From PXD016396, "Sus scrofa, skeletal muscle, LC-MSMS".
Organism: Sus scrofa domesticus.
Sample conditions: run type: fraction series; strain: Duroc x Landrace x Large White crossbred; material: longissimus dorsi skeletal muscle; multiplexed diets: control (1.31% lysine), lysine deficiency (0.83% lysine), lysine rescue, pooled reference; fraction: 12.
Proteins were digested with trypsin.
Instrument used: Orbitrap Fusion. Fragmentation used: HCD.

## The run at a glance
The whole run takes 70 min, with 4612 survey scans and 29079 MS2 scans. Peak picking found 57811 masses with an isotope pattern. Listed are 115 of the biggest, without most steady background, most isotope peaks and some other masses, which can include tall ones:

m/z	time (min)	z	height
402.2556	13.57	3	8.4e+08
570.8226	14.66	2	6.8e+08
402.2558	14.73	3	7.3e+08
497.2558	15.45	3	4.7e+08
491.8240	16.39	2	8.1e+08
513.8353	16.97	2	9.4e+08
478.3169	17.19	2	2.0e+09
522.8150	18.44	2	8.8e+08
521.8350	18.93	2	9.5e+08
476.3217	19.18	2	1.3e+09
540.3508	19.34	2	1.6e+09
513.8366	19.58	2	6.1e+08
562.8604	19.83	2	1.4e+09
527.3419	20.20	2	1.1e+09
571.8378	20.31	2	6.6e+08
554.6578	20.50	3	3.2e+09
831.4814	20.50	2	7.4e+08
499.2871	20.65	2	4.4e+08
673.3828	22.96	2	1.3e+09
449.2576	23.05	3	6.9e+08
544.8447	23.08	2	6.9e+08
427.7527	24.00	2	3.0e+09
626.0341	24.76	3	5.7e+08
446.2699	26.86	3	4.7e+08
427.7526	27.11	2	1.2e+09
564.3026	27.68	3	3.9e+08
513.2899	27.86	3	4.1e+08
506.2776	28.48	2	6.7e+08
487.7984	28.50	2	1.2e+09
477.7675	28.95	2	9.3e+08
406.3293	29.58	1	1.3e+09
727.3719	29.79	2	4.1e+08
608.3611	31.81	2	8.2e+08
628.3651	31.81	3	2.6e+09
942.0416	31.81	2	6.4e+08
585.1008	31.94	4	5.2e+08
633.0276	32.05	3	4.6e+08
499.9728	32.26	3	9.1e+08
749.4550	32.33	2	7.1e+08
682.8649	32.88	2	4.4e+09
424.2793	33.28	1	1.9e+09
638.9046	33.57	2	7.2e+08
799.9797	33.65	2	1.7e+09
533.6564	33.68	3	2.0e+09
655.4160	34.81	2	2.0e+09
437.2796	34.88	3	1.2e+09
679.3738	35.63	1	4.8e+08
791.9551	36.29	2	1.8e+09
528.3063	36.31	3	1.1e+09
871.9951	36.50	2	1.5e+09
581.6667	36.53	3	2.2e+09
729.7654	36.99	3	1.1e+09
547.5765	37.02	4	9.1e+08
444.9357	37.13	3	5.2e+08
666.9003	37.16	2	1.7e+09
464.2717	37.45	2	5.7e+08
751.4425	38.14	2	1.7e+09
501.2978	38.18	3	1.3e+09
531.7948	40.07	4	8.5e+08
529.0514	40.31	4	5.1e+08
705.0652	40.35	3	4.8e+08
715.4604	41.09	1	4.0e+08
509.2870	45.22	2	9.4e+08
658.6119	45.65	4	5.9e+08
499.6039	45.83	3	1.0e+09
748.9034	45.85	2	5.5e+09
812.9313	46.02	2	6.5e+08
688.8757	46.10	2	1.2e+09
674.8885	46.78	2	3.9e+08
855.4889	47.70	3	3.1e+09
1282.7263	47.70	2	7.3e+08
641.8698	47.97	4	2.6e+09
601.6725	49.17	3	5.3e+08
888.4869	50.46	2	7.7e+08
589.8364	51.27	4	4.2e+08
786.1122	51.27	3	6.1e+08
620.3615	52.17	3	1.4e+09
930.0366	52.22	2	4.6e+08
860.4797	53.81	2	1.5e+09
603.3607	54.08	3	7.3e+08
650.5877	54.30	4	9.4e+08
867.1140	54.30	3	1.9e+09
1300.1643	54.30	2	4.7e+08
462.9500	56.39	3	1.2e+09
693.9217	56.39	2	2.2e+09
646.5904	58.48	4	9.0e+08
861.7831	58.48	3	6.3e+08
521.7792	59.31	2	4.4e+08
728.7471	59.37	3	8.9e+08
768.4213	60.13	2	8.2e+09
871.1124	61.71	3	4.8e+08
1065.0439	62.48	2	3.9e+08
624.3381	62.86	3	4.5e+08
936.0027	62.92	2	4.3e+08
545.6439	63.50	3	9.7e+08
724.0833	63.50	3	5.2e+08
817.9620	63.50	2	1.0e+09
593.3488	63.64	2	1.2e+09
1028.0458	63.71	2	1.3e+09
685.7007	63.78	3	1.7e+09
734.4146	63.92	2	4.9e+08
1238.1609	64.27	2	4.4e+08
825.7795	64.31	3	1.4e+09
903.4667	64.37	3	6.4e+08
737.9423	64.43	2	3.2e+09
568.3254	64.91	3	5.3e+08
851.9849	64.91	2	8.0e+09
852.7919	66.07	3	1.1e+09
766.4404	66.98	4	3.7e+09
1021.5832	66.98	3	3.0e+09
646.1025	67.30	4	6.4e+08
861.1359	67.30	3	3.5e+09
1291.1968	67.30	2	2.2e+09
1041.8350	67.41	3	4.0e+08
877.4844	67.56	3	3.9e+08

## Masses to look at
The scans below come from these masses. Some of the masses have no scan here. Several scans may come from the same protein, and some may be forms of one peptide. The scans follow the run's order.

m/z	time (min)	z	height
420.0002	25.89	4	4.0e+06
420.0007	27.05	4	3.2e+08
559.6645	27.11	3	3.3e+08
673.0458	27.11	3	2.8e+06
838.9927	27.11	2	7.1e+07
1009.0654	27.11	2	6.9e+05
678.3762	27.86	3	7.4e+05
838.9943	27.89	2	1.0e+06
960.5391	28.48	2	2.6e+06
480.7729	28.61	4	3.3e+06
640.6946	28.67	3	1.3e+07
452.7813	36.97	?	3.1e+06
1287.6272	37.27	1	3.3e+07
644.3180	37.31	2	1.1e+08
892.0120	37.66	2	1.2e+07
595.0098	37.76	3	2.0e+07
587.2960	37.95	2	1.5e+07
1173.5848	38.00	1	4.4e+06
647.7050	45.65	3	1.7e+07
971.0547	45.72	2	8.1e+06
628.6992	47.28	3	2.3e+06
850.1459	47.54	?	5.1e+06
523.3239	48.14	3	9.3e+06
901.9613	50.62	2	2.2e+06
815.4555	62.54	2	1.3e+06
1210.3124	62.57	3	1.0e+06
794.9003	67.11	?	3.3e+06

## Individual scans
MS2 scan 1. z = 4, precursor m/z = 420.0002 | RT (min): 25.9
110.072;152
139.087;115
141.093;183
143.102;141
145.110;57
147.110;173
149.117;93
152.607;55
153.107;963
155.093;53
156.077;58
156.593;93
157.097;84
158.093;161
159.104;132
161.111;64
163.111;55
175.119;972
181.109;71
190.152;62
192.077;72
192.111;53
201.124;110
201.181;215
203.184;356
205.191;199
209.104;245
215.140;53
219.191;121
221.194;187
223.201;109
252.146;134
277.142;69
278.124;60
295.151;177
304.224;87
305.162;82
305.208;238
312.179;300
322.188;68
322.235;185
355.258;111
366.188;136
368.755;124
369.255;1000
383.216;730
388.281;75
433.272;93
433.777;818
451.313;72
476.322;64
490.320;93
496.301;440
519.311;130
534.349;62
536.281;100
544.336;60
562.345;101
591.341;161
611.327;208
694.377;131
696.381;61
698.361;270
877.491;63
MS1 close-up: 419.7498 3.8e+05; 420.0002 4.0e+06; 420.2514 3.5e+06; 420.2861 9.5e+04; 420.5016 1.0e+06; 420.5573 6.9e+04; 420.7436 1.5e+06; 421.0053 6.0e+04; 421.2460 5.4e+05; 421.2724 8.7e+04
First choice: [iTRAQ8plex]-K[iTRAQ8plex]ELSDIAHR, very high, 99%
Assigned peaks: y1 (175.119) | y2 (312.179) | y2++ (156.593) | y3 (383.216) | y3++ (192.111) | y4 (496.301) | y5 (611.327) | y6 (698.361) | b1++ (369.255) | b2++ (433.777) | b3++ (490.320) | y1-NH3 (158.093) | y2-NH3 (295.151) | y3-NH3 (366.188) | int AH-CO (181.109) | int LS (201.124) | int AH (209.104) | int IAH (322.188) | imm. H (110.072)

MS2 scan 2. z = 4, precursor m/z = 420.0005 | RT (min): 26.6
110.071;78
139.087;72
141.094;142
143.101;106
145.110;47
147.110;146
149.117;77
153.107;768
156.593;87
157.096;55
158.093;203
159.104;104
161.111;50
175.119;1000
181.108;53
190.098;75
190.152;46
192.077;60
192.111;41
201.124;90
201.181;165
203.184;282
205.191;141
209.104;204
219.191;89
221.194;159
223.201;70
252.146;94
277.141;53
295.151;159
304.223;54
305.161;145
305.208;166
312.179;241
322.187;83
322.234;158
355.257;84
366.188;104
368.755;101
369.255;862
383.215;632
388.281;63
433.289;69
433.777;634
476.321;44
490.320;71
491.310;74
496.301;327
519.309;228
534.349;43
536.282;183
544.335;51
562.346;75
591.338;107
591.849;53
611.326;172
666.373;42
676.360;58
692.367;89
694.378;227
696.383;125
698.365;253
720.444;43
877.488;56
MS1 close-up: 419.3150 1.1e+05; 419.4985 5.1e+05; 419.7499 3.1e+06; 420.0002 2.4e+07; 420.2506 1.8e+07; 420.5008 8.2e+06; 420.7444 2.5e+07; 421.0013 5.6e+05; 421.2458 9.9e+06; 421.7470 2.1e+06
The same precursor as scan 1. The peaks in common include that scan's y1, y2, y2++, y3, y3++, y4, y5 and y6.
First choice: [iTRAQ8plex]-K[iTRAQ8plex]ELSDIAHR, very high, 99%
Assigned peaks: y1 (175.119) | y2 (312.179) | y2++ (156.593) | y3 (383.215) | y3++ (192.111) | y4 (496.301) | y5 (611.326) | y6 (698.365) | b1++ (369.255) | b2++ (433.777) | b3++ (490.320) | y1-NH3 (158.093) | y2-NH3 (295.151) | y3-NH3 (366.188) | int AH-CO (181.108) | int LS (201.124) | int AH (209.104) | int IAH (322.187) | imm. H (110.071)

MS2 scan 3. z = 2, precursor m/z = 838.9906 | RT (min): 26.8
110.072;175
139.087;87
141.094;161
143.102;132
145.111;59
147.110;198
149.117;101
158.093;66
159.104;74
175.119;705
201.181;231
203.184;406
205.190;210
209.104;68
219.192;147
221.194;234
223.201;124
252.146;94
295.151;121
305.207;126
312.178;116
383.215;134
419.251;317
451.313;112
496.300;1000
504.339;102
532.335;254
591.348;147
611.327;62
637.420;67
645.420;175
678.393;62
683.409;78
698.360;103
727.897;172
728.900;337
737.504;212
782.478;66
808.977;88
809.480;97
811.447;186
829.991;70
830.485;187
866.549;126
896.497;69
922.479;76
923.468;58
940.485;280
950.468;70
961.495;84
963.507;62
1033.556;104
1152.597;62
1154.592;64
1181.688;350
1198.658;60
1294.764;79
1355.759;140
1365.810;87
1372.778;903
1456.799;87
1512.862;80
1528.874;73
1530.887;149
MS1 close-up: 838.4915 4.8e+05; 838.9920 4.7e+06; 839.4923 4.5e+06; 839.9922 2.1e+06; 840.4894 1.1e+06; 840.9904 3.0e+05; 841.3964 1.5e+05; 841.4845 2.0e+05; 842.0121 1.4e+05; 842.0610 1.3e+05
Same neutral mass as scan 1, at another charge. Recurring here: scan 1's y1, y2, y3, y4, y5 and y6.
First choice: [iTRAQ8plex]-K[iTRAQ8plex]ELSDIAHR, very high, 99%
Assigned peaks: y1 (175.119) | y2 (312.178) | y3 (383.215) | y4 (496.300) | y5 (611.327) | y6 (698.360) | y7 (811.447) | y8 (940.485) | b1 (737.504) | b2 (866.549) | b5 (1181.688) | b5++ (591.348) | b6 (1294.764) | b7 (1365.810) | b7++ (683.409) | y1-NH3 (158.093) | y2-NH3 (295.151) | y8-H2O (922.479) | y8-NH3 (923.468) | p-H2O++ (829.991) | p-NH3++ (830.485) | int AH (209.104) | imm. H (110.072)

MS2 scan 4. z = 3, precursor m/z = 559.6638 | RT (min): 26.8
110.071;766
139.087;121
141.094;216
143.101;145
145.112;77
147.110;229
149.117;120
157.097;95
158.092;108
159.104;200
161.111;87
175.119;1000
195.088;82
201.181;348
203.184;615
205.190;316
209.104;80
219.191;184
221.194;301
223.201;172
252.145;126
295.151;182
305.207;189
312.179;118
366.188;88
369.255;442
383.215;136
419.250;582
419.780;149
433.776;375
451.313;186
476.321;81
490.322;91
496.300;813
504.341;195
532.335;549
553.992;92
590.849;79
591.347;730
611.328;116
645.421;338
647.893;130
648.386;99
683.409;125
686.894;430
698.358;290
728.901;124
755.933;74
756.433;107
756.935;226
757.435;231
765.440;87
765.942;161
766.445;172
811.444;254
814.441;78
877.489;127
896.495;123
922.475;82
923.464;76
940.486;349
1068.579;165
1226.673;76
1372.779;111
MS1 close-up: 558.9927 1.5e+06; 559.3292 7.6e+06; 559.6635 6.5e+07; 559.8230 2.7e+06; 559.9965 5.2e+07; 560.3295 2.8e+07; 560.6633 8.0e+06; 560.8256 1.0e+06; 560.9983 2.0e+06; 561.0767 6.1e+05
The same neutral mass as scan 1, in a different charge state. Recurring here: scan 1's b2++, b3++, y1, y2, y3, y4, y5 and y6.
First choice: [iTRAQ8plex]-K[iTRAQ8plex]ELSDIAHR, very high, 99%
Assigned peaks: y1 (175.119) | y2 (312.179) | y3 (383.215) | y4 (496.300) | y5 (611.328) | y6 (698.358) | y7 (811.444) | y8 (940.486) | b1++ (369.255) | b2++ (433.776) | b3++ (490.322) | b5++ (591.347) | b6++ (647.893) | b7++ (683.409) | y1-NH3 (158.092) | y2-NH3 (295.151) | y3-NH3 (366.188) | y8-H2O (922.475) | y8-NH3 (923.464) | p-NH3+++ (553.992) | int AH (209.104) | imm. H (110.071)

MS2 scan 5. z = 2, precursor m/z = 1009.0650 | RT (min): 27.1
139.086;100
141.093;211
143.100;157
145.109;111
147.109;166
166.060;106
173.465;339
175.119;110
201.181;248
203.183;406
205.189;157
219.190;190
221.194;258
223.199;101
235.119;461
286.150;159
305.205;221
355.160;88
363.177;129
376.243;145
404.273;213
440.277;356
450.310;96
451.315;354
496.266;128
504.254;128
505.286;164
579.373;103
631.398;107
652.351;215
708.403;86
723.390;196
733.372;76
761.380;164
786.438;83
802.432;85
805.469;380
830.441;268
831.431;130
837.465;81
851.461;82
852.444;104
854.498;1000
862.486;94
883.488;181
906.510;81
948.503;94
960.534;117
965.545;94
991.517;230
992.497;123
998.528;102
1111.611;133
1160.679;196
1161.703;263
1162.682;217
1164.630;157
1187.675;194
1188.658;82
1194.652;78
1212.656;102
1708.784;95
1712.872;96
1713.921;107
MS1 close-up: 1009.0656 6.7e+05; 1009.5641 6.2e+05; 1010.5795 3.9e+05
First choice: [iTRAQ8plex]-PHQYPALTPEQK[iTRAQ8plex], very high, 99%
Assigned peaks: y1 (451.315) | y2 (579.373) | y4 (805.469) | y5 (906.510) | y8 (1187.675) | b4 (830.441) | b6 (998.528) | b7 (1111.611) | b8 (1212.656) | b8-H2O (1194.652)

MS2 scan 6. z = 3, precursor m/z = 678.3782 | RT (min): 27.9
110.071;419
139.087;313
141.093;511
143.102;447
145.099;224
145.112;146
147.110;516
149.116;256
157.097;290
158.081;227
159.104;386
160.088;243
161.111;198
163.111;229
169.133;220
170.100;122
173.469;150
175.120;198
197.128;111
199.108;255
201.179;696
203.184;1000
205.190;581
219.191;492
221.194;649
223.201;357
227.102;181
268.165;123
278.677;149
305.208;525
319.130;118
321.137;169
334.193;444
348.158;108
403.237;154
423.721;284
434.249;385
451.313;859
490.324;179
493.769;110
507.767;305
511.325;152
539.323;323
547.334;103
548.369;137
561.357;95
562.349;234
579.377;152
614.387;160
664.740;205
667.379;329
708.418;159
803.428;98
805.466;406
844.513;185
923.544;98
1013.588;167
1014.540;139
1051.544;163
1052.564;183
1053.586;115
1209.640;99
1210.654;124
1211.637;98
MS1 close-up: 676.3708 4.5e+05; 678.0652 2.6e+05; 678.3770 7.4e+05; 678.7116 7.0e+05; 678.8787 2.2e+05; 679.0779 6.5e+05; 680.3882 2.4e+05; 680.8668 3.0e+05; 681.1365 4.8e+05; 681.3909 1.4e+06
Compared with scan 5, the neutral mass is about 16.00 Da heavier. The peaks in common include that scan's y1, y2 and y4. Shifted by that mass: that scan's b6 to 1014.540.
First choice: [iTRAQ8plex]-PHQYP[Oxidation]ALTPEQK[iTRAQ8plex], low, 50%
Assigned peaks: y1 (451.313) | y2 (579.377) | y3 (708.418) | y4 (805.466) | y4++ (403.237) | b2 (539.323) | b3 (667.379) | b3++ (334.193) | b6 (1014.540) | b6++ (507.767) | y2-NH3 (562.349) | b8-H2O (1210.654) | b8-NH3 (1211.637) | a2 (511.325) | imm. H (110.071)

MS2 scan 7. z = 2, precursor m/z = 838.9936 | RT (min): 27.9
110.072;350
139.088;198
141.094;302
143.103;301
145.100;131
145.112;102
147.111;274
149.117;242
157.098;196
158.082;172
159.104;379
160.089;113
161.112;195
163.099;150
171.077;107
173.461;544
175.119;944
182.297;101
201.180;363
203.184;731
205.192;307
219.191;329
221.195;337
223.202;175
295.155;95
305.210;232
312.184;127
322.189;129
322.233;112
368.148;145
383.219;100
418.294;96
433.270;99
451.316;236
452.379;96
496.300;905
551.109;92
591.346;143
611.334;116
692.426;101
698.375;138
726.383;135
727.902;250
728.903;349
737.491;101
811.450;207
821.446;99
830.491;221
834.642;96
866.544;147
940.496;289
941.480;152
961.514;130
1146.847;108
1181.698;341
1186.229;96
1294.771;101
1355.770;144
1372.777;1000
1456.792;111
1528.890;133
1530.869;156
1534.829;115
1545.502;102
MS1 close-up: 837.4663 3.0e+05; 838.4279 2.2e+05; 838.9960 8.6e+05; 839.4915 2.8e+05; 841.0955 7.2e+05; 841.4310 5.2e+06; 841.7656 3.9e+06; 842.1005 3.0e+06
Same neutral mass as scan 2, at another charge. The peaks in common include scan 2's y1, y2, y3, y4 and y5.
First choice: [iTRAQ8plex]-K[iTRAQ8plex]ELSDIAHR, very high, 99%
Assigned peaks: y1 (175.119) | y2 (312.184) | y3 (383.219) | y4 (496.300) | y5 (611.334) | y7 (811.450) | y8 (940.496) | b2 (866.544) | b5 (1181.698) | b5++ (591.346) | b6 (1294.771) | y2-NH3 (295.155) | p-NH3++ (830.491) | int IAH (322.189) | imm. H (110.072)

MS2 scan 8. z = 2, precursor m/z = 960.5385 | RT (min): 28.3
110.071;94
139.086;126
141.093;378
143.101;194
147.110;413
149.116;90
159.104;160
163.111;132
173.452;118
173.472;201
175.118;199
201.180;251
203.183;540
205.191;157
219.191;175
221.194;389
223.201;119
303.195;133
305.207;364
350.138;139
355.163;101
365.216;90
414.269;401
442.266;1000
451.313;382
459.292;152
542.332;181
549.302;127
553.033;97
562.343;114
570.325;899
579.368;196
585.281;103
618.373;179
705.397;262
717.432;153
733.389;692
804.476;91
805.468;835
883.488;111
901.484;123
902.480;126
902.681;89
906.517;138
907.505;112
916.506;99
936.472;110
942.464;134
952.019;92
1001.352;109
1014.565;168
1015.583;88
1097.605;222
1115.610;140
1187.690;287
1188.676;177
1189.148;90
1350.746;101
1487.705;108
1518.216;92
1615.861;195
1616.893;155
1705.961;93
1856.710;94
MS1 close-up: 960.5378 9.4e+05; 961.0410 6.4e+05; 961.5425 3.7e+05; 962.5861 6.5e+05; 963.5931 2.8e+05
Compared with scan 5, the neutral mass is about 97.05 Da lighter. Recurring here: that scan's y1, y2, y4, y5 and y8. Moved by the same mass: scan 5's b4 to 733.389 (b3 here), b6 to 901.484 (b5 here), b7 to 1014.565 (b6 here), b8 to 1115.610 (b7 here).
First choice: [iTRAQ8plex]-HQYPALTPEQK[iTRAQ8plex], very high, 99%
Assigned peaks: y1 (451.313) | y2 (579.368) | y4 (805.468) | y5 (906.517) | y8 (1187.690) | y9 (1350.746) | b1 (442.266) | b2 (570.325) | b3 (733.389) | b5 (901.484) | b6 (1014.565) | b7 (1115.610) | y2-NH3 (562.343) | b7-H2O (1097.605) | b7-H2O++ (549.302) | a1 (414.269) | a2 (542.332) | a3 (705.397) | p-NH3++ (952.019) | imm. H (110.071) | b5 isotope (902.480)

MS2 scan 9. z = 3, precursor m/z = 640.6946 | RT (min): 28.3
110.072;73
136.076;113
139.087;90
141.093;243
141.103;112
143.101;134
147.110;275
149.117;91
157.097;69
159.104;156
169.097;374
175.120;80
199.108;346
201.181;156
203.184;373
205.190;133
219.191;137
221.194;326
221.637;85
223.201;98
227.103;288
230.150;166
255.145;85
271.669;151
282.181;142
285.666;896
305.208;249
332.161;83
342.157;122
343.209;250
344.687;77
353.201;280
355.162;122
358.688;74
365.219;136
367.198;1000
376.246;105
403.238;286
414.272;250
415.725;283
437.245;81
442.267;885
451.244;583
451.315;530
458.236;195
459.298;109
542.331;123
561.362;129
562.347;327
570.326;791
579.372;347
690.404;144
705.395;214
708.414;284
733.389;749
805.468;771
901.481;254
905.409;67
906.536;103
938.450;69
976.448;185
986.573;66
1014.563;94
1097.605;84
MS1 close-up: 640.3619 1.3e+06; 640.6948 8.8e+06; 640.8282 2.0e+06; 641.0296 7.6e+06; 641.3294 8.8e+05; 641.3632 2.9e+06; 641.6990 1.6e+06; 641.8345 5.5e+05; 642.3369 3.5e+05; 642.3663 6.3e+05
The same neutral mass as scan 8, in a different charge state and at about the same time. The peaks in common include scan 8's b1, b2, b3, b5, b6, y1, y2 and y4.
First choice: [iTRAQ8plex]-HQYPALTPEQK[iTRAQ8plex], very high, 99%
Assigned peaks: y1 (451.315) | y2 (579.372) | y3 (708.414) | y4 (805.468) | y4++ (403.238) | b1 (442.267) | b1++ (221.637) | b2 (570.326) | b2++ (285.666) | b3 (733.389) | b3++ (367.198) | b4++ (415.725) | b5 (901.481) | b5++ (451.244) | b6 (1014.563) | y2-H2O (561.362) | y2-NH3 (562.347) | y3-H2O (690.404) | b3-NH3++ (358.688) | b7-H2O (1097.605) | a1 (414.272) | a2 (542.331) | a3 (705.395) | a6 (986.573) | int PA-CO (141.103) | int PA (169.097) | int TP (199.108) | int PE (227.103) | int PAL (282.181) | int YPA (332.161) | imm. H (110.072) | imm. Y (136.076)

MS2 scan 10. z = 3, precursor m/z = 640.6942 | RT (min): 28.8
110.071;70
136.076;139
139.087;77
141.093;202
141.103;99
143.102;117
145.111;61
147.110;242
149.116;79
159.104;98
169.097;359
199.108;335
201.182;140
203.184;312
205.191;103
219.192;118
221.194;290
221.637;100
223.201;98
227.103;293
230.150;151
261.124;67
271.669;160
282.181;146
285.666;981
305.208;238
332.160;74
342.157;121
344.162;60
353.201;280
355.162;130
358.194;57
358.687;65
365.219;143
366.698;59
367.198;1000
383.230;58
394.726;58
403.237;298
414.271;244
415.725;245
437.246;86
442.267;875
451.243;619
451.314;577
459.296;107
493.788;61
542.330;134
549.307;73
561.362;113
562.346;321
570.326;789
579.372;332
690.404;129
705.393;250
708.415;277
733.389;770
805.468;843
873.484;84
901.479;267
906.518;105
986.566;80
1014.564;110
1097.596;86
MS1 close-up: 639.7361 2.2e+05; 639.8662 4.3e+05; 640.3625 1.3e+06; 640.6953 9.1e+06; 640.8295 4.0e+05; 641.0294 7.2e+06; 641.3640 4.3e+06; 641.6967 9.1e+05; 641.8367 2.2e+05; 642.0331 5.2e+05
The same precursor as scan 9 and at about the same time. Shared peaks include scan 9's b5, b5++, b6, y1, y2, y3, y4 and y4++.
First choice: [iTRAQ8plex]-HQYPALTPEQK[iTRAQ8plex], very high, 99%
Assigned peaks: y1 (451.314) | y2 (579.372) | y3 (708.415) | y4 (805.468) | y4++ (403.237) | y5 (906.518) | b1 (442.267) | b1++ (221.637) | b2 (570.326) | b2++ (285.666) | b3 (733.389) | b3++ (367.198) | b4++ (415.725) | b5 (901.479) | b5++ (451.243) | b6 (1014.564) | y2-H2O (561.362) | y2-NH3 (562.346) | y3-H2O (690.404) | y4-NH3++ (394.726) | b3-H2O++ (358.194) | b3-NH3++ (358.687) | b7-H2O (1097.596) | b7-H2O++ (549.307) | a1 (414.271) | a2 (542.330) | a3 (705.393) | a5 (873.484) | a6 (986.566) | int PA-CO (141.103) | int PA (169.097) | int TP (199.108) | int PE (227.103) | int YP (261.124) | int PAL (282.181) | int YPA (332.160) | imm. H (110.071) | imm. Y (136.076)

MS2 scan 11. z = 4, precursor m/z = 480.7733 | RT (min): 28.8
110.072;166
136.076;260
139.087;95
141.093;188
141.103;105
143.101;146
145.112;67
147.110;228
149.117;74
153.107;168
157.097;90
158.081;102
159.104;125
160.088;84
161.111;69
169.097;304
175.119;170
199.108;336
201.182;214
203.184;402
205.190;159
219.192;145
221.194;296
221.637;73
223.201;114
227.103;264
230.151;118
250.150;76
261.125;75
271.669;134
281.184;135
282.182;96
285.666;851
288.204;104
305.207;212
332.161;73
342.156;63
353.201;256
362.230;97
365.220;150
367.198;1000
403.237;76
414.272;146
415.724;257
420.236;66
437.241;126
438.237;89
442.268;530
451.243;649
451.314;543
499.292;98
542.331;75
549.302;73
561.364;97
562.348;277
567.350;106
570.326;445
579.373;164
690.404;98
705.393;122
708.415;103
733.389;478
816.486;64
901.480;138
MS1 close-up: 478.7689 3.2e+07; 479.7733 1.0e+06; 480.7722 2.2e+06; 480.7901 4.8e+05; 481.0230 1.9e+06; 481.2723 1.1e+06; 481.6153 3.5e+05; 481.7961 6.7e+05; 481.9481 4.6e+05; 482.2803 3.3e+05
The same neutral mass as scan 8, in a different charge state. Recurring here: scan 8's b1, b2, b3, b5, y1 and y2.
First choice: [iTRAQ8plex]-HQYPALTPEQK[iTRAQ8plex], very high, 99%
Assigned peaks: y1 (451.314) | y2 (579.373) | y3 (708.415) | y4++ (403.237) | b1 (442.268) | b1++ (221.637) | b2 (570.326) | b2++ (285.666) | b3 (733.389) | b3++ (367.198) | b4++ (415.724) | b5 (901.480) | b5++ (451.243) | y2-H2O (561.364) | y2-NH3 (562.348) | y3-H2O (690.404) | b7-H2O++ (549.302) | a1 (414.272) | a2 (542.331) | a3 (705.393) | int PA-CO (141.103) | int PA (169.097) | int TP (199.108) | int PE (227.103) | int PAL (282.182) | imm. H (110.072) | imm. Y (136.076)

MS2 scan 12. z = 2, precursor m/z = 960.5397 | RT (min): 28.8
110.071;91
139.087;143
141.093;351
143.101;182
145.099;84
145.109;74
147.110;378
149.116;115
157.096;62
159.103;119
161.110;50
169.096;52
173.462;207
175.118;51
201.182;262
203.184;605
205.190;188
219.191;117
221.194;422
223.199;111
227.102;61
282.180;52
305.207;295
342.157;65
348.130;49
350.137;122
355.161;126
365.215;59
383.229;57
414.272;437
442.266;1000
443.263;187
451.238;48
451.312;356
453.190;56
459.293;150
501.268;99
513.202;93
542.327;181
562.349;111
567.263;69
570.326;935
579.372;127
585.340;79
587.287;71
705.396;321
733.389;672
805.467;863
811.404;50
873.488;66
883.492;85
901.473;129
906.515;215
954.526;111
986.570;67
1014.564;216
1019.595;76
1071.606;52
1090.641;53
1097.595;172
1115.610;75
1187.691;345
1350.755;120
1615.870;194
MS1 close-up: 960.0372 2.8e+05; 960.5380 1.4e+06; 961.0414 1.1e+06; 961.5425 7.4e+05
The same neutral mass as scan 11, in a different charge state and at about the same time. Recurring here: that scan's b1, b2, b3, b5, b5++, y1 and y2.
First choice: [iTRAQ8plex]-HQYPALTPEQK[iTRAQ8plex], very high, 99%
Assigned peaks: y1 (451.312) | y2 (579.372) | y4 (805.467) | y5 (906.515) | y6 (1019.595) | y7 (1090.641) | y8 (1187.691) | y9 (1350.755) | b1 (442.266) | b2 (570.326) | b3 (733.389) | b5 (901.473) | b5++ (451.238) | b6 (1014.564) | b7 (1115.610) | y2-NH3 (562.349) | y8-H2O++ (585.340) | b7-H2O (1097.595) | a1 (414.272) | a2 (542.327) | a3 (705.396) | a5 (873.488) | a6 (986.570) | int PA (169.096) | int PE (227.102) | int PAL (282.180) | int PEQ (355.161) | int PALT (383.229) | imm. H (110.071)

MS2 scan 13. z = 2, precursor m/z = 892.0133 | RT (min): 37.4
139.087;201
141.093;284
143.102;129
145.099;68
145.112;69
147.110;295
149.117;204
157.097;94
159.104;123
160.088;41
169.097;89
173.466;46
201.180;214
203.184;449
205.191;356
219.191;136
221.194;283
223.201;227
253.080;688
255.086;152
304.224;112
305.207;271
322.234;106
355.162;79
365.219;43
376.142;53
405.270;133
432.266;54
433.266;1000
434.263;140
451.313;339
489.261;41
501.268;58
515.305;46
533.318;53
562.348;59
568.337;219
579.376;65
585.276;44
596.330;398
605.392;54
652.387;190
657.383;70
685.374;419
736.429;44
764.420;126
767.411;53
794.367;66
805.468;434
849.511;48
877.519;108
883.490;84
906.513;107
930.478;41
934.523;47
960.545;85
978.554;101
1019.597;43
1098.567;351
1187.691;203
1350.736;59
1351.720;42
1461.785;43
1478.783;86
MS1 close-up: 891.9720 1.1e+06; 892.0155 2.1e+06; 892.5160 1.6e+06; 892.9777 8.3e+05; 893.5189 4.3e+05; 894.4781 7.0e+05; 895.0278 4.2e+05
Compared with scan 10, the neutral mass is about 137.05 Da lighter. Recurring here: scan 10's y1, y2, y4 and y5. Moved by the same mass: that scan's b2 to 433.266 (b1 here), b3 to 596.330 (b2 here), b5 to 764.420 (b4 here), b6 to 877.519 (b5 here).
First choice: [iTRAQ8plex]-QYPALTPEQK[iTRAQ8plex], very high, 99%
Assigned peaks: y1 (451.313) | y2 (579.376) | y4 (805.468) | y5 (906.513) | y6 (1019.597) | y8 (1187.691) | y9 (1350.736) | b1 (433.266) | b2 (596.330) | b4 (764.420) | b5 (877.519) | b6 (978.554) | y2-NH3 (562.348) | b6-H2O (960.545) | a1 (405.270) | a2 (568.337) | a4 (736.429) | a5 (849.511) | p-NH3++ (883.490)

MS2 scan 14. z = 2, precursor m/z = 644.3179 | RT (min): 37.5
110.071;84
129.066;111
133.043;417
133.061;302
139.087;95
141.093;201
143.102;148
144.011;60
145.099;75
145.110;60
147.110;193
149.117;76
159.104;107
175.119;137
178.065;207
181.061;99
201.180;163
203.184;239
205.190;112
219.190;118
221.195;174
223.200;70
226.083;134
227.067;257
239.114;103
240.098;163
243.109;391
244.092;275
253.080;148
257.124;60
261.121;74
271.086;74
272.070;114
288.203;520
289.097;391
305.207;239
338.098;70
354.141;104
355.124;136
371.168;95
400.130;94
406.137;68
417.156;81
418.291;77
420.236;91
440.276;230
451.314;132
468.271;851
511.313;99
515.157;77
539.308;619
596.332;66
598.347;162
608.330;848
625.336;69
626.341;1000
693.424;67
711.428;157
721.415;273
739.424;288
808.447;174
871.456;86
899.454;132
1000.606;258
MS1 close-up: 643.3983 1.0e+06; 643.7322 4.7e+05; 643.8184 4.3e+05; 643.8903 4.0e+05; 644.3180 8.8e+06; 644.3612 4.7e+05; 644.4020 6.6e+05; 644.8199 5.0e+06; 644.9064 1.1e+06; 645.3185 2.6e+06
First choice: [iTRAQ8plex]-YASIC[Carbamidomethyl]QQN, very high, 99%
Assigned peaks: y1 (133.061) | y2 (261.121) | b1 (468.271) | b2 (539.308) | b3 (626.341) | b4 (739.424) | b5 (899.454) | y2-H2O (243.109) | y2-NH3 (244.092) | b3-H2O (608.330) | b4-H2O (721.415) | a1 (440.276) | a2 (511.313) | a3 (598.347) | a4 (711.428) | a5 (871.456) | int QQ (257.124) | int C[Carbamidomethyl]Q (289.097) | imm. C(cam) (133.043)

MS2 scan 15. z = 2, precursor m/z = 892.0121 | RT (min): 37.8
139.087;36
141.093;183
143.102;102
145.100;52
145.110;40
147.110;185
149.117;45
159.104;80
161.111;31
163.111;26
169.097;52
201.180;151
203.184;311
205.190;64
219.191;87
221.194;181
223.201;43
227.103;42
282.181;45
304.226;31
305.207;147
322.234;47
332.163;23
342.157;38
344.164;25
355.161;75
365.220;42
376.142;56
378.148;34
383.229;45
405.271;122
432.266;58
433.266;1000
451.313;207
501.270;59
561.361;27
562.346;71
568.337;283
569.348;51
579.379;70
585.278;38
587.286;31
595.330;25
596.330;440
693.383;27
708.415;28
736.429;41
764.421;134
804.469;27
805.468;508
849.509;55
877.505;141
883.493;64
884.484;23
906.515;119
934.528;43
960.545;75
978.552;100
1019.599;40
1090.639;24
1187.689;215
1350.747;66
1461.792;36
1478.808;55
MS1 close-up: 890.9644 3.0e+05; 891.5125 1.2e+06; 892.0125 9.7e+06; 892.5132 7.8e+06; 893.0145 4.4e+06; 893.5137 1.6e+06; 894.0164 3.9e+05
Same precursor as scan 13 and at about the same time. Recurring here: that scan's b6, y1, y2, y4, y5, y6, y8 and y9.
First choice: [iTRAQ8plex]-QYPALTPEQK[iTRAQ8plex], very high, 99%
Assigned peaks: y1 (451.313) | y2 (579.379) | y3 (708.415) | y4 (805.468) | y5 (906.515) | y6 (1019.599) | y7 (1090.639) | y8 (1187.689) | y9 (1350.747) | b1 (433.266) | b2 (596.330) | b3 (693.383) | b4 (764.421) | b5 (877.505) | b6 (978.552) | y2-H2O (561.361) | y2-NH3 (562.346) | b6-H2O (960.545) | a1 (405.271) | a2 (568.337) | a4 (736.429) | a5 (849.509) | p-NH3++ (883.493) | int PA (169.097) | int PE (227.103) | int PAL (282.181) | int PEQ (355.161) | int PALT (383.229)

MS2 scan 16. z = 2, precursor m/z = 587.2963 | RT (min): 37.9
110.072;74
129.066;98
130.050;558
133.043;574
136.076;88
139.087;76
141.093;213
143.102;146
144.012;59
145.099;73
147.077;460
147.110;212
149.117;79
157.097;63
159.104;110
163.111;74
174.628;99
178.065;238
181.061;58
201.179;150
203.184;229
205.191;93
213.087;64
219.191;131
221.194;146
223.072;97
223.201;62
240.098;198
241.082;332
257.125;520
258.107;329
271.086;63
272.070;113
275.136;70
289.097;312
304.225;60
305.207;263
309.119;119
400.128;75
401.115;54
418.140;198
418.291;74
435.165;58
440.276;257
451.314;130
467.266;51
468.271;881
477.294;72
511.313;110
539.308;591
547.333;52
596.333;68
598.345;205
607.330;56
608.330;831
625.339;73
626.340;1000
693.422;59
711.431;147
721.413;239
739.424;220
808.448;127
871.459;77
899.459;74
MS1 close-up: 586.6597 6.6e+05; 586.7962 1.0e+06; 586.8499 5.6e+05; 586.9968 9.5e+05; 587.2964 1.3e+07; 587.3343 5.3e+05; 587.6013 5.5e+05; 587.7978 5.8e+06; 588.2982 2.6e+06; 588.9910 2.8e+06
Relative to scan 14, this peptide measures about 114.04 Da lighter. The peaks in common include scan 14's b1, b2, b3, b4 and b5. Shifted by that mass: scan 14's y2 to 147.077 (y1 here).
First choice: [iTRAQ8plex]-YASIC[Carbamidomethyl]QQ, very high, 99%
Assigned peaks: y1 (147.077) | y2 (275.136) | y3 (435.165) | b1 (468.271) | b2 (539.308) | b3 (626.340) | b4 (739.424) | b5 (899.459) | y1-H2O (129.066) | y1-NH3 (130.050) | y2-H2O (257.125) | y2-NH3 (258.107) | y3-NH3 (418.140) | b3-H2O (608.330) | b4-H2O (721.413) | a1 (440.276) | a2 (511.313) | a3 (598.345) | a4 (711.431) | a5 (871.459) | int C[Carbamidomethyl]Q (289.097) | imm. C(cam) (133.043) | imm. Y (136.076)

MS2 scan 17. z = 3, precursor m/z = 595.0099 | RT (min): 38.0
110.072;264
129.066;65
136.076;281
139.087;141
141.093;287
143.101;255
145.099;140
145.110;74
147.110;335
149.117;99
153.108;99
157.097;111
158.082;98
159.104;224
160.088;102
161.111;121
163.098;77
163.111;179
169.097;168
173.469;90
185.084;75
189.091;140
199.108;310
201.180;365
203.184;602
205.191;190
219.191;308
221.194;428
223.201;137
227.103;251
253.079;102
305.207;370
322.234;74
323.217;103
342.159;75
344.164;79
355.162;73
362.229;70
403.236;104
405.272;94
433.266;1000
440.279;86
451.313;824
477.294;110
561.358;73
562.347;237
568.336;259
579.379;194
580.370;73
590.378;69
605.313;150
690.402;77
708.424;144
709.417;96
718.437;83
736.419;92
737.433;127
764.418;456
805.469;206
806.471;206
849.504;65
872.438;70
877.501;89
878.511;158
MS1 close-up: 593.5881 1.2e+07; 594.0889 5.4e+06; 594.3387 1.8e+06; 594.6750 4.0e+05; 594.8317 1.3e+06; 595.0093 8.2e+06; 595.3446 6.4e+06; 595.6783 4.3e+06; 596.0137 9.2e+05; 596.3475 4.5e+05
Same neutral mass as scan 15, in a different charge state and at about the same time. Shared peaks include scan 15's b1, b4, b5, y1, y2, y3 and y4.
First choice: [iTRAQ8plex]-QYPALTPEQK[iTRAQ8plex], very high, 99%
Assigned peaks: y1 (451.313) | y2 (579.379) | y3 (708.424) | y4 (805.469) | y4++ (403.236) | b1 (433.266) | b4 (764.418) | b5 (877.501) | y2-H2O (561.358) | y2-NH3 (562.347) | y3-H2O (690.402) | a1 (405.272) | a2 (568.336) | a4 (736.419) | a5 (849.504) | imm. Y (136.076) | y4 isotope (806.471)

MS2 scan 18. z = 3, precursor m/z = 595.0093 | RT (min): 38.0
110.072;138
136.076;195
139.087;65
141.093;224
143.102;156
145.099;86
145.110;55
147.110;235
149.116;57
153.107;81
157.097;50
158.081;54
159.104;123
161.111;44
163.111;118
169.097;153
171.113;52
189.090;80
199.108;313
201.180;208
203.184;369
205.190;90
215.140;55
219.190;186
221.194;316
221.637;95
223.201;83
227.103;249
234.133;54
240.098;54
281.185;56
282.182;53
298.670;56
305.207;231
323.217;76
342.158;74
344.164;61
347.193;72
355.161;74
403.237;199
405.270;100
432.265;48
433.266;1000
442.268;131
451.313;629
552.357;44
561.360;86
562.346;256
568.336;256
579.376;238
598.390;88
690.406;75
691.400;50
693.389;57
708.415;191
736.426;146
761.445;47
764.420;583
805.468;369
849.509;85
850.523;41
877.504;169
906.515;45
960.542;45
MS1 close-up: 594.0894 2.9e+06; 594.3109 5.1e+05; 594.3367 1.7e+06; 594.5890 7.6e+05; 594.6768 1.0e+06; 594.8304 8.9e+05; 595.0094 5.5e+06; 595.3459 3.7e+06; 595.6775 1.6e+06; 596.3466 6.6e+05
Same precursor as scan 17 and at about the same time. Recurring here: that scan's b1, b4, b5, y1, y2, y3, y4 and y4++.
First choice: [iTRAQ8plex]-QYPALTPEQK[iTRAQ8plex], very high, 99%
Assigned peaks: y1 (451.313) | y2 (579.376) | y3 (708.415) | y4 (805.468) | y4++ (403.237) | y5 (906.515) | b1 (433.266) | b3 (693.389) | b4 (764.420) | b5 (877.504) | y2-H2O (561.360) | y2-NH3 (562.346) | y3-H2O (690.406) | b6-H2O (960.542) | a1 (405.270) | a2 (568.336) | a4 (736.426) | a5 (849.509) | int PA (169.097) | int TP-CO (171.113) | int TP (199.108) | int LT (215.140) | int PE (227.103) | int PAL (282.182) | int PEQ (355.161) | imm. Y (136.076)

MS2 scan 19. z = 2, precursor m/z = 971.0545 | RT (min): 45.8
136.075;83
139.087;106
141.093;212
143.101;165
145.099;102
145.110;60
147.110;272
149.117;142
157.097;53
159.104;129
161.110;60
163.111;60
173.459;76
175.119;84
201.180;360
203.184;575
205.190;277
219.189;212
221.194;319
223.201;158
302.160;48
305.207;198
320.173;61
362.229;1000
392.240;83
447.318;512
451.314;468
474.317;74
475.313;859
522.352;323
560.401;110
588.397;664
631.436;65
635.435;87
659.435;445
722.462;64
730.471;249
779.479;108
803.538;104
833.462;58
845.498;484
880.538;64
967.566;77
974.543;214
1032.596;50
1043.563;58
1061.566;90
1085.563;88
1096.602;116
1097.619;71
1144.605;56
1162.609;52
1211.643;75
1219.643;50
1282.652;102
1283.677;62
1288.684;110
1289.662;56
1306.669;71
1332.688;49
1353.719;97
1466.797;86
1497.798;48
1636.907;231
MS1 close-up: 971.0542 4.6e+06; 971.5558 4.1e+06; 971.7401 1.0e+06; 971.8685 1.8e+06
First choice: [iTRAQ8plex]-GILAADESTGSIAK[iTRAQ8plex], very high, 99%
Assigned peaks: y1 (451.314) | y2 (522.352) | y3 (635.435) | y4 (722.462) | y5 (779.479) | y6 (880.538) | y7 (967.566) | y8 (1096.602) | y9 (1211.643) | y10 (1282.652) | y11 (1353.719) | y12 (1466.797) | b1 (362.229) | b2 (475.313) | b3 (588.397) | b4 (659.435) | b5 (730.471) | b6 (845.498) | b7 (974.543) | b8 (1061.566) | b9 (1162.609) | b10 (1219.643) | b11 (1306.669) | b8-H2O (1043.563) | b9-H2O (1144.605) | b11-H2O (1288.684) | a2 (447.318) | a3 (560.401) | a4 (631.436)

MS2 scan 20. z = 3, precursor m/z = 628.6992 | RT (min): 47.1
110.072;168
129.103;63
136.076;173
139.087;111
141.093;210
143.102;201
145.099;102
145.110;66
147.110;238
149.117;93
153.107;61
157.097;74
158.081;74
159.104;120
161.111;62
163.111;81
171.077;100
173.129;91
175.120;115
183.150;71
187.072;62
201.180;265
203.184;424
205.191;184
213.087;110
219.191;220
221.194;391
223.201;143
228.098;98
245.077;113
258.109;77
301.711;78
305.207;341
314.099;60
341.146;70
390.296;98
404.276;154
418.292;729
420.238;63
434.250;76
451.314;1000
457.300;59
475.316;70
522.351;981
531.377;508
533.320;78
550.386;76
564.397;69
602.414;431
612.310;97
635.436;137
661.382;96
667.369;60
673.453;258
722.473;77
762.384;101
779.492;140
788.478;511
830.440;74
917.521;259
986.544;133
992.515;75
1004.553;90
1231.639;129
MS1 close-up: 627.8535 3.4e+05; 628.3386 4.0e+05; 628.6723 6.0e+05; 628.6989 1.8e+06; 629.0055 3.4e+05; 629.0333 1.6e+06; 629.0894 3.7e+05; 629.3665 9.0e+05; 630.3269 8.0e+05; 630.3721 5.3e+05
Compared with scan 19, this peptide measures about 57.02 Da lighter. Shared peaks include scan 19's y1, y2, y3, y4 and y5. Shifted by that mass: scan 19's b2 to 418.292 (b1 here), b3 to 531.377 (b2 here), b4 to 602.414 (b3 here), b5 to 673.453 (b4 here), b6 to 788.478 (b5 here).
First choice: [iTRAQ8plex]-ILAADESTGSIAK[iTRAQ8plex], very high, 99%
Assigned peaks: y1 (451.314) | y2 (522.351) | y3 (635.436) | y4 (722.473) | y5 (779.492) | b1 (418.292) | b2 (531.377) | b3 (602.414) | b4 (673.453) | b5 (788.478) | b6 (917.521) | b7 (1004.553) | b7-H2O (986.544) | b10-H2O (1231.639) | a1 (390.296) | int AD (187.072) | int DE (245.077) | int AAD (258.109)

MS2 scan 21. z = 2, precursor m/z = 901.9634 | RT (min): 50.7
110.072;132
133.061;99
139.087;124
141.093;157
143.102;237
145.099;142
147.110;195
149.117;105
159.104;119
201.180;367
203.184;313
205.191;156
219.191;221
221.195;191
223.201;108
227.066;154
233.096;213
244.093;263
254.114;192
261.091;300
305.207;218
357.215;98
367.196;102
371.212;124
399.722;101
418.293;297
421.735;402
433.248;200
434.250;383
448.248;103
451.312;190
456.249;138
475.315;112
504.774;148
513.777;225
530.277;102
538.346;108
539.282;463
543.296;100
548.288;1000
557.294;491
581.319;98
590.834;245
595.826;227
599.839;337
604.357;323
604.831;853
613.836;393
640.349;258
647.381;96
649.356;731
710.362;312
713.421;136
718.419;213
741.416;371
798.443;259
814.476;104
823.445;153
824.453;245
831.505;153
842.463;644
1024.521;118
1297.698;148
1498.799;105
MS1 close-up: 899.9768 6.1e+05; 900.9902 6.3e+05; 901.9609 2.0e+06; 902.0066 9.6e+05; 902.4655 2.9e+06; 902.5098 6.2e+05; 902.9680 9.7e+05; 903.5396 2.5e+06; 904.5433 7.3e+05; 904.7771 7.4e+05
First choice: [iTRAQ8plex]-IGEHTPSSLAIMEN, very high, 99%
Assigned peaks: y1 (133.061) | b1 (418.293) | b2 (475.315) | b3 (604.357) | b4 (741.416) | b5 (842.463) | b7++ (513.777) | b8++ (557.294) | b9++ (613.836) | b10 (1297.698) | b10++ (649.356) | y2-H2O (244.093) | b5-H2O (824.453) | b7-H2O++ (504.774) | b8-H2O++ (548.288) | b9-H2O++ (604.831) | b10-H2O++ (640.349) | a4 (713.421) | int ME-CO (233.096) | int ME (261.091) | imm. H (110.072)

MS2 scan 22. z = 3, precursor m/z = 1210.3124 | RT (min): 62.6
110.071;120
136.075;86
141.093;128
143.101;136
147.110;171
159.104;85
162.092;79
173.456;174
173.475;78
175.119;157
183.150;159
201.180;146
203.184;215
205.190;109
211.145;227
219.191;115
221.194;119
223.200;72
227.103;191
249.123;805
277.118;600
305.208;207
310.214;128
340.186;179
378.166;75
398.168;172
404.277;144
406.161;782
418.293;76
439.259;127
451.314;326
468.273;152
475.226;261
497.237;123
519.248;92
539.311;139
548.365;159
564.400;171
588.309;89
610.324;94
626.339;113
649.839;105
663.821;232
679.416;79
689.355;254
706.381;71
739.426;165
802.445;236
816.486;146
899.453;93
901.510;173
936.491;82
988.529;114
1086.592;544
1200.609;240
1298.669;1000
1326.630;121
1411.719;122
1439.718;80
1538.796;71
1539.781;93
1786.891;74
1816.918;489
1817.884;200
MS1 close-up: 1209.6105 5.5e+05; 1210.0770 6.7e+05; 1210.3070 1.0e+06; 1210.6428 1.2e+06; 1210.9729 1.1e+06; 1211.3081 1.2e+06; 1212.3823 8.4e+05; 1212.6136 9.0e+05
Against scan 14, the neutral mass is about 2341.29 Da heavier. Recurring here: that scan's b1, b2, b3, b4 and b5.
First choice: [iTRAQ8plex]-YASIC[Carbamidomethyl]QQNGIVPIVEPEILPDGDHDLK[iTRAQ8plex], very high, 99%
Assigned peaks: y1 (451.314) | y2 (564.400) | y3 (679.416) | y4 (816.486) | y6 (988.529) | y8 (1200.609) | b1 (468.273) | b2 (539.311) | b3 (626.339) | b4 (739.426) | b5 (899.453) | b9 (1326.630) | b10 (1439.718) | b11 (1538.796) | y17-H2O++ (1086.592) | a10 (1411.719) | int PEI (340.186) | imm. H (110.071) | imm. Y (136.075) | tag ion (305.208)

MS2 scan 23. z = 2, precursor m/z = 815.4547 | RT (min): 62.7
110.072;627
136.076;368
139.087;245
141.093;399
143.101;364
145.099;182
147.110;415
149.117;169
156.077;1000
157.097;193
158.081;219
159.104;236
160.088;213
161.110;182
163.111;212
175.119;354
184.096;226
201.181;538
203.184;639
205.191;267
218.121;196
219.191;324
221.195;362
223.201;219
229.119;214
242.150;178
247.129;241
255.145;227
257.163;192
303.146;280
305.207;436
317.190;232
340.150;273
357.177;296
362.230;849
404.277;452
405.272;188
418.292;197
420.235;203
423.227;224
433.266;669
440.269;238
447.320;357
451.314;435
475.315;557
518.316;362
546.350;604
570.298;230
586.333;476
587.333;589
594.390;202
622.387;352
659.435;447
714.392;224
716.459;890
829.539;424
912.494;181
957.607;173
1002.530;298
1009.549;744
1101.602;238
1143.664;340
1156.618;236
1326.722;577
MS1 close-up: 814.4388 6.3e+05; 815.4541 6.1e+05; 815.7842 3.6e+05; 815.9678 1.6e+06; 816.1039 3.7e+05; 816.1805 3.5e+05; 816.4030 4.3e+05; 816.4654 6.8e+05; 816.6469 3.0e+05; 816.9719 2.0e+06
First choice: [iTRAQ8plex]-VNPC[Carbamidomethyl]IGGVILFH, moderate, 80%
Assigned peaks: y1 (156.077) | y2 (303.146) | b1 (404.277) | b2 (518.316) | b7 (1002.530) | b8 (1101.602) | imm. H (110.072)

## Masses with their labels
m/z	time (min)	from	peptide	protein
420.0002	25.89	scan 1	[iTRAQ8plex]-K[iTRAQ8plex]ELSDIAHR	ALDOA
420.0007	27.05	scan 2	[iTRAQ8plex]-K[iTRAQ8plex]ELSDIAHR	ALDOA
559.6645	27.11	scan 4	[iTRAQ8plex]-K[iTRAQ8plex]ELSDIAHR	ALDOA
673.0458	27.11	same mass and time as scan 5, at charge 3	[iTRAQ8plex]-PHQYPALTPEQK[iTRAQ8plex]	ALDOA
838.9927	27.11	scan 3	[iTRAQ8plex]-K[iTRAQ8plex]ELSDIAHR	ALDOA
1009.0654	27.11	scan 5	[iTRAQ8plex]-PHQYPALTPEQK[iTRAQ8plex]	ALDOA
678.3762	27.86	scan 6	[iTRAQ8plex]-PHQYP[Oxidation]ALTPEQK[iTRAQ8plex] (uncertain)	ALDOA, if the peptide is right
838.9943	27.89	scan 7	[iTRAQ8plex]-K[iTRAQ8plex]ELSDIAHR	ALDOA
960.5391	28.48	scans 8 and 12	[iTRAQ8plex]-HQYPALTPEQK[iTRAQ8plex]	ALDOA
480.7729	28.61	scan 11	[iTRAQ8plex]-HQYPALTPEQK[iTRAQ8plex]	ALDOA
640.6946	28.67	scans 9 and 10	[iTRAQ8plex]-HQYPALTPEQK[iTRAQ8plex]	ALDOA
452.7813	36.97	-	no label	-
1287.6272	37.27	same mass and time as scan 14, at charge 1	[iTRAQ8plex]-YASIC[Carbamidomethyl]QQN	ALDOA
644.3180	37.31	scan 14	[iTRAQ8plex]-YASIC[Carbamidomethyl]QQN	ALDOA
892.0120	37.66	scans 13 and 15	[iTRAQ8plex]-QYPALTPEQK[iTRAQ8plex]	ALDOA
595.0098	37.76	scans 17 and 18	[iTRAQ8plex]-QYPALTPEQK[iTRAQ8plex]	ALDOA
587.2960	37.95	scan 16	[iTRAQ8plex]-YASIC[Carbamidomethyl]QQ	ALDOA
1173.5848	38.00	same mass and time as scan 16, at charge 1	[iTRAQ8plex]-YASIC[Carbamidomethyl]QQ	ALDOA
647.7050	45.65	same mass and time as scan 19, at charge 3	[iTRAQ8plex]-GILAADESTGSIAK[iTRAQ8plex]	ALDOA
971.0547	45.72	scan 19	[iTRAQ8plex]-GILAADESTGSIAK[iTRAQ8plex]	ALDOA
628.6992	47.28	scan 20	[iTRAQ8plex]-ILAADESTGSIAK[iTRAQ8plex]	ALDOA
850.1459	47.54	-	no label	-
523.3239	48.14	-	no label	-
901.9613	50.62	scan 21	[iTRAQ8plex]-IGEHTPSSLAIMEN	ALDOA
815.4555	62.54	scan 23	[iTRAQ8plex]-VNPC[Carbamidomethyl]IGGVILFH (uncertain)	ALDOA, if the peptide is right
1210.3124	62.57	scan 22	[iTRAQ8plex]-YASIC[Carbamidomethyl]QQNGIVPIVEPEILPDGDHDLK[iTRAQ8plex]	ALDOA
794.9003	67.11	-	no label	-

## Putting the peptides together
- Scans 1, 2, 3, 4, 5, 7, 8, 9, 10, 11, 12, 13, 14, 15, 16, 17, 18, 19, 20, 21 and 22: 10 peptides of Fructose-bisphosphate aldolase (ALDOA, A0A8D1HN75). These scans cover residues 174-194, 201-214, 326-339 and 346-372 of its 536 residues. Scans 6 and 23 may belong here too.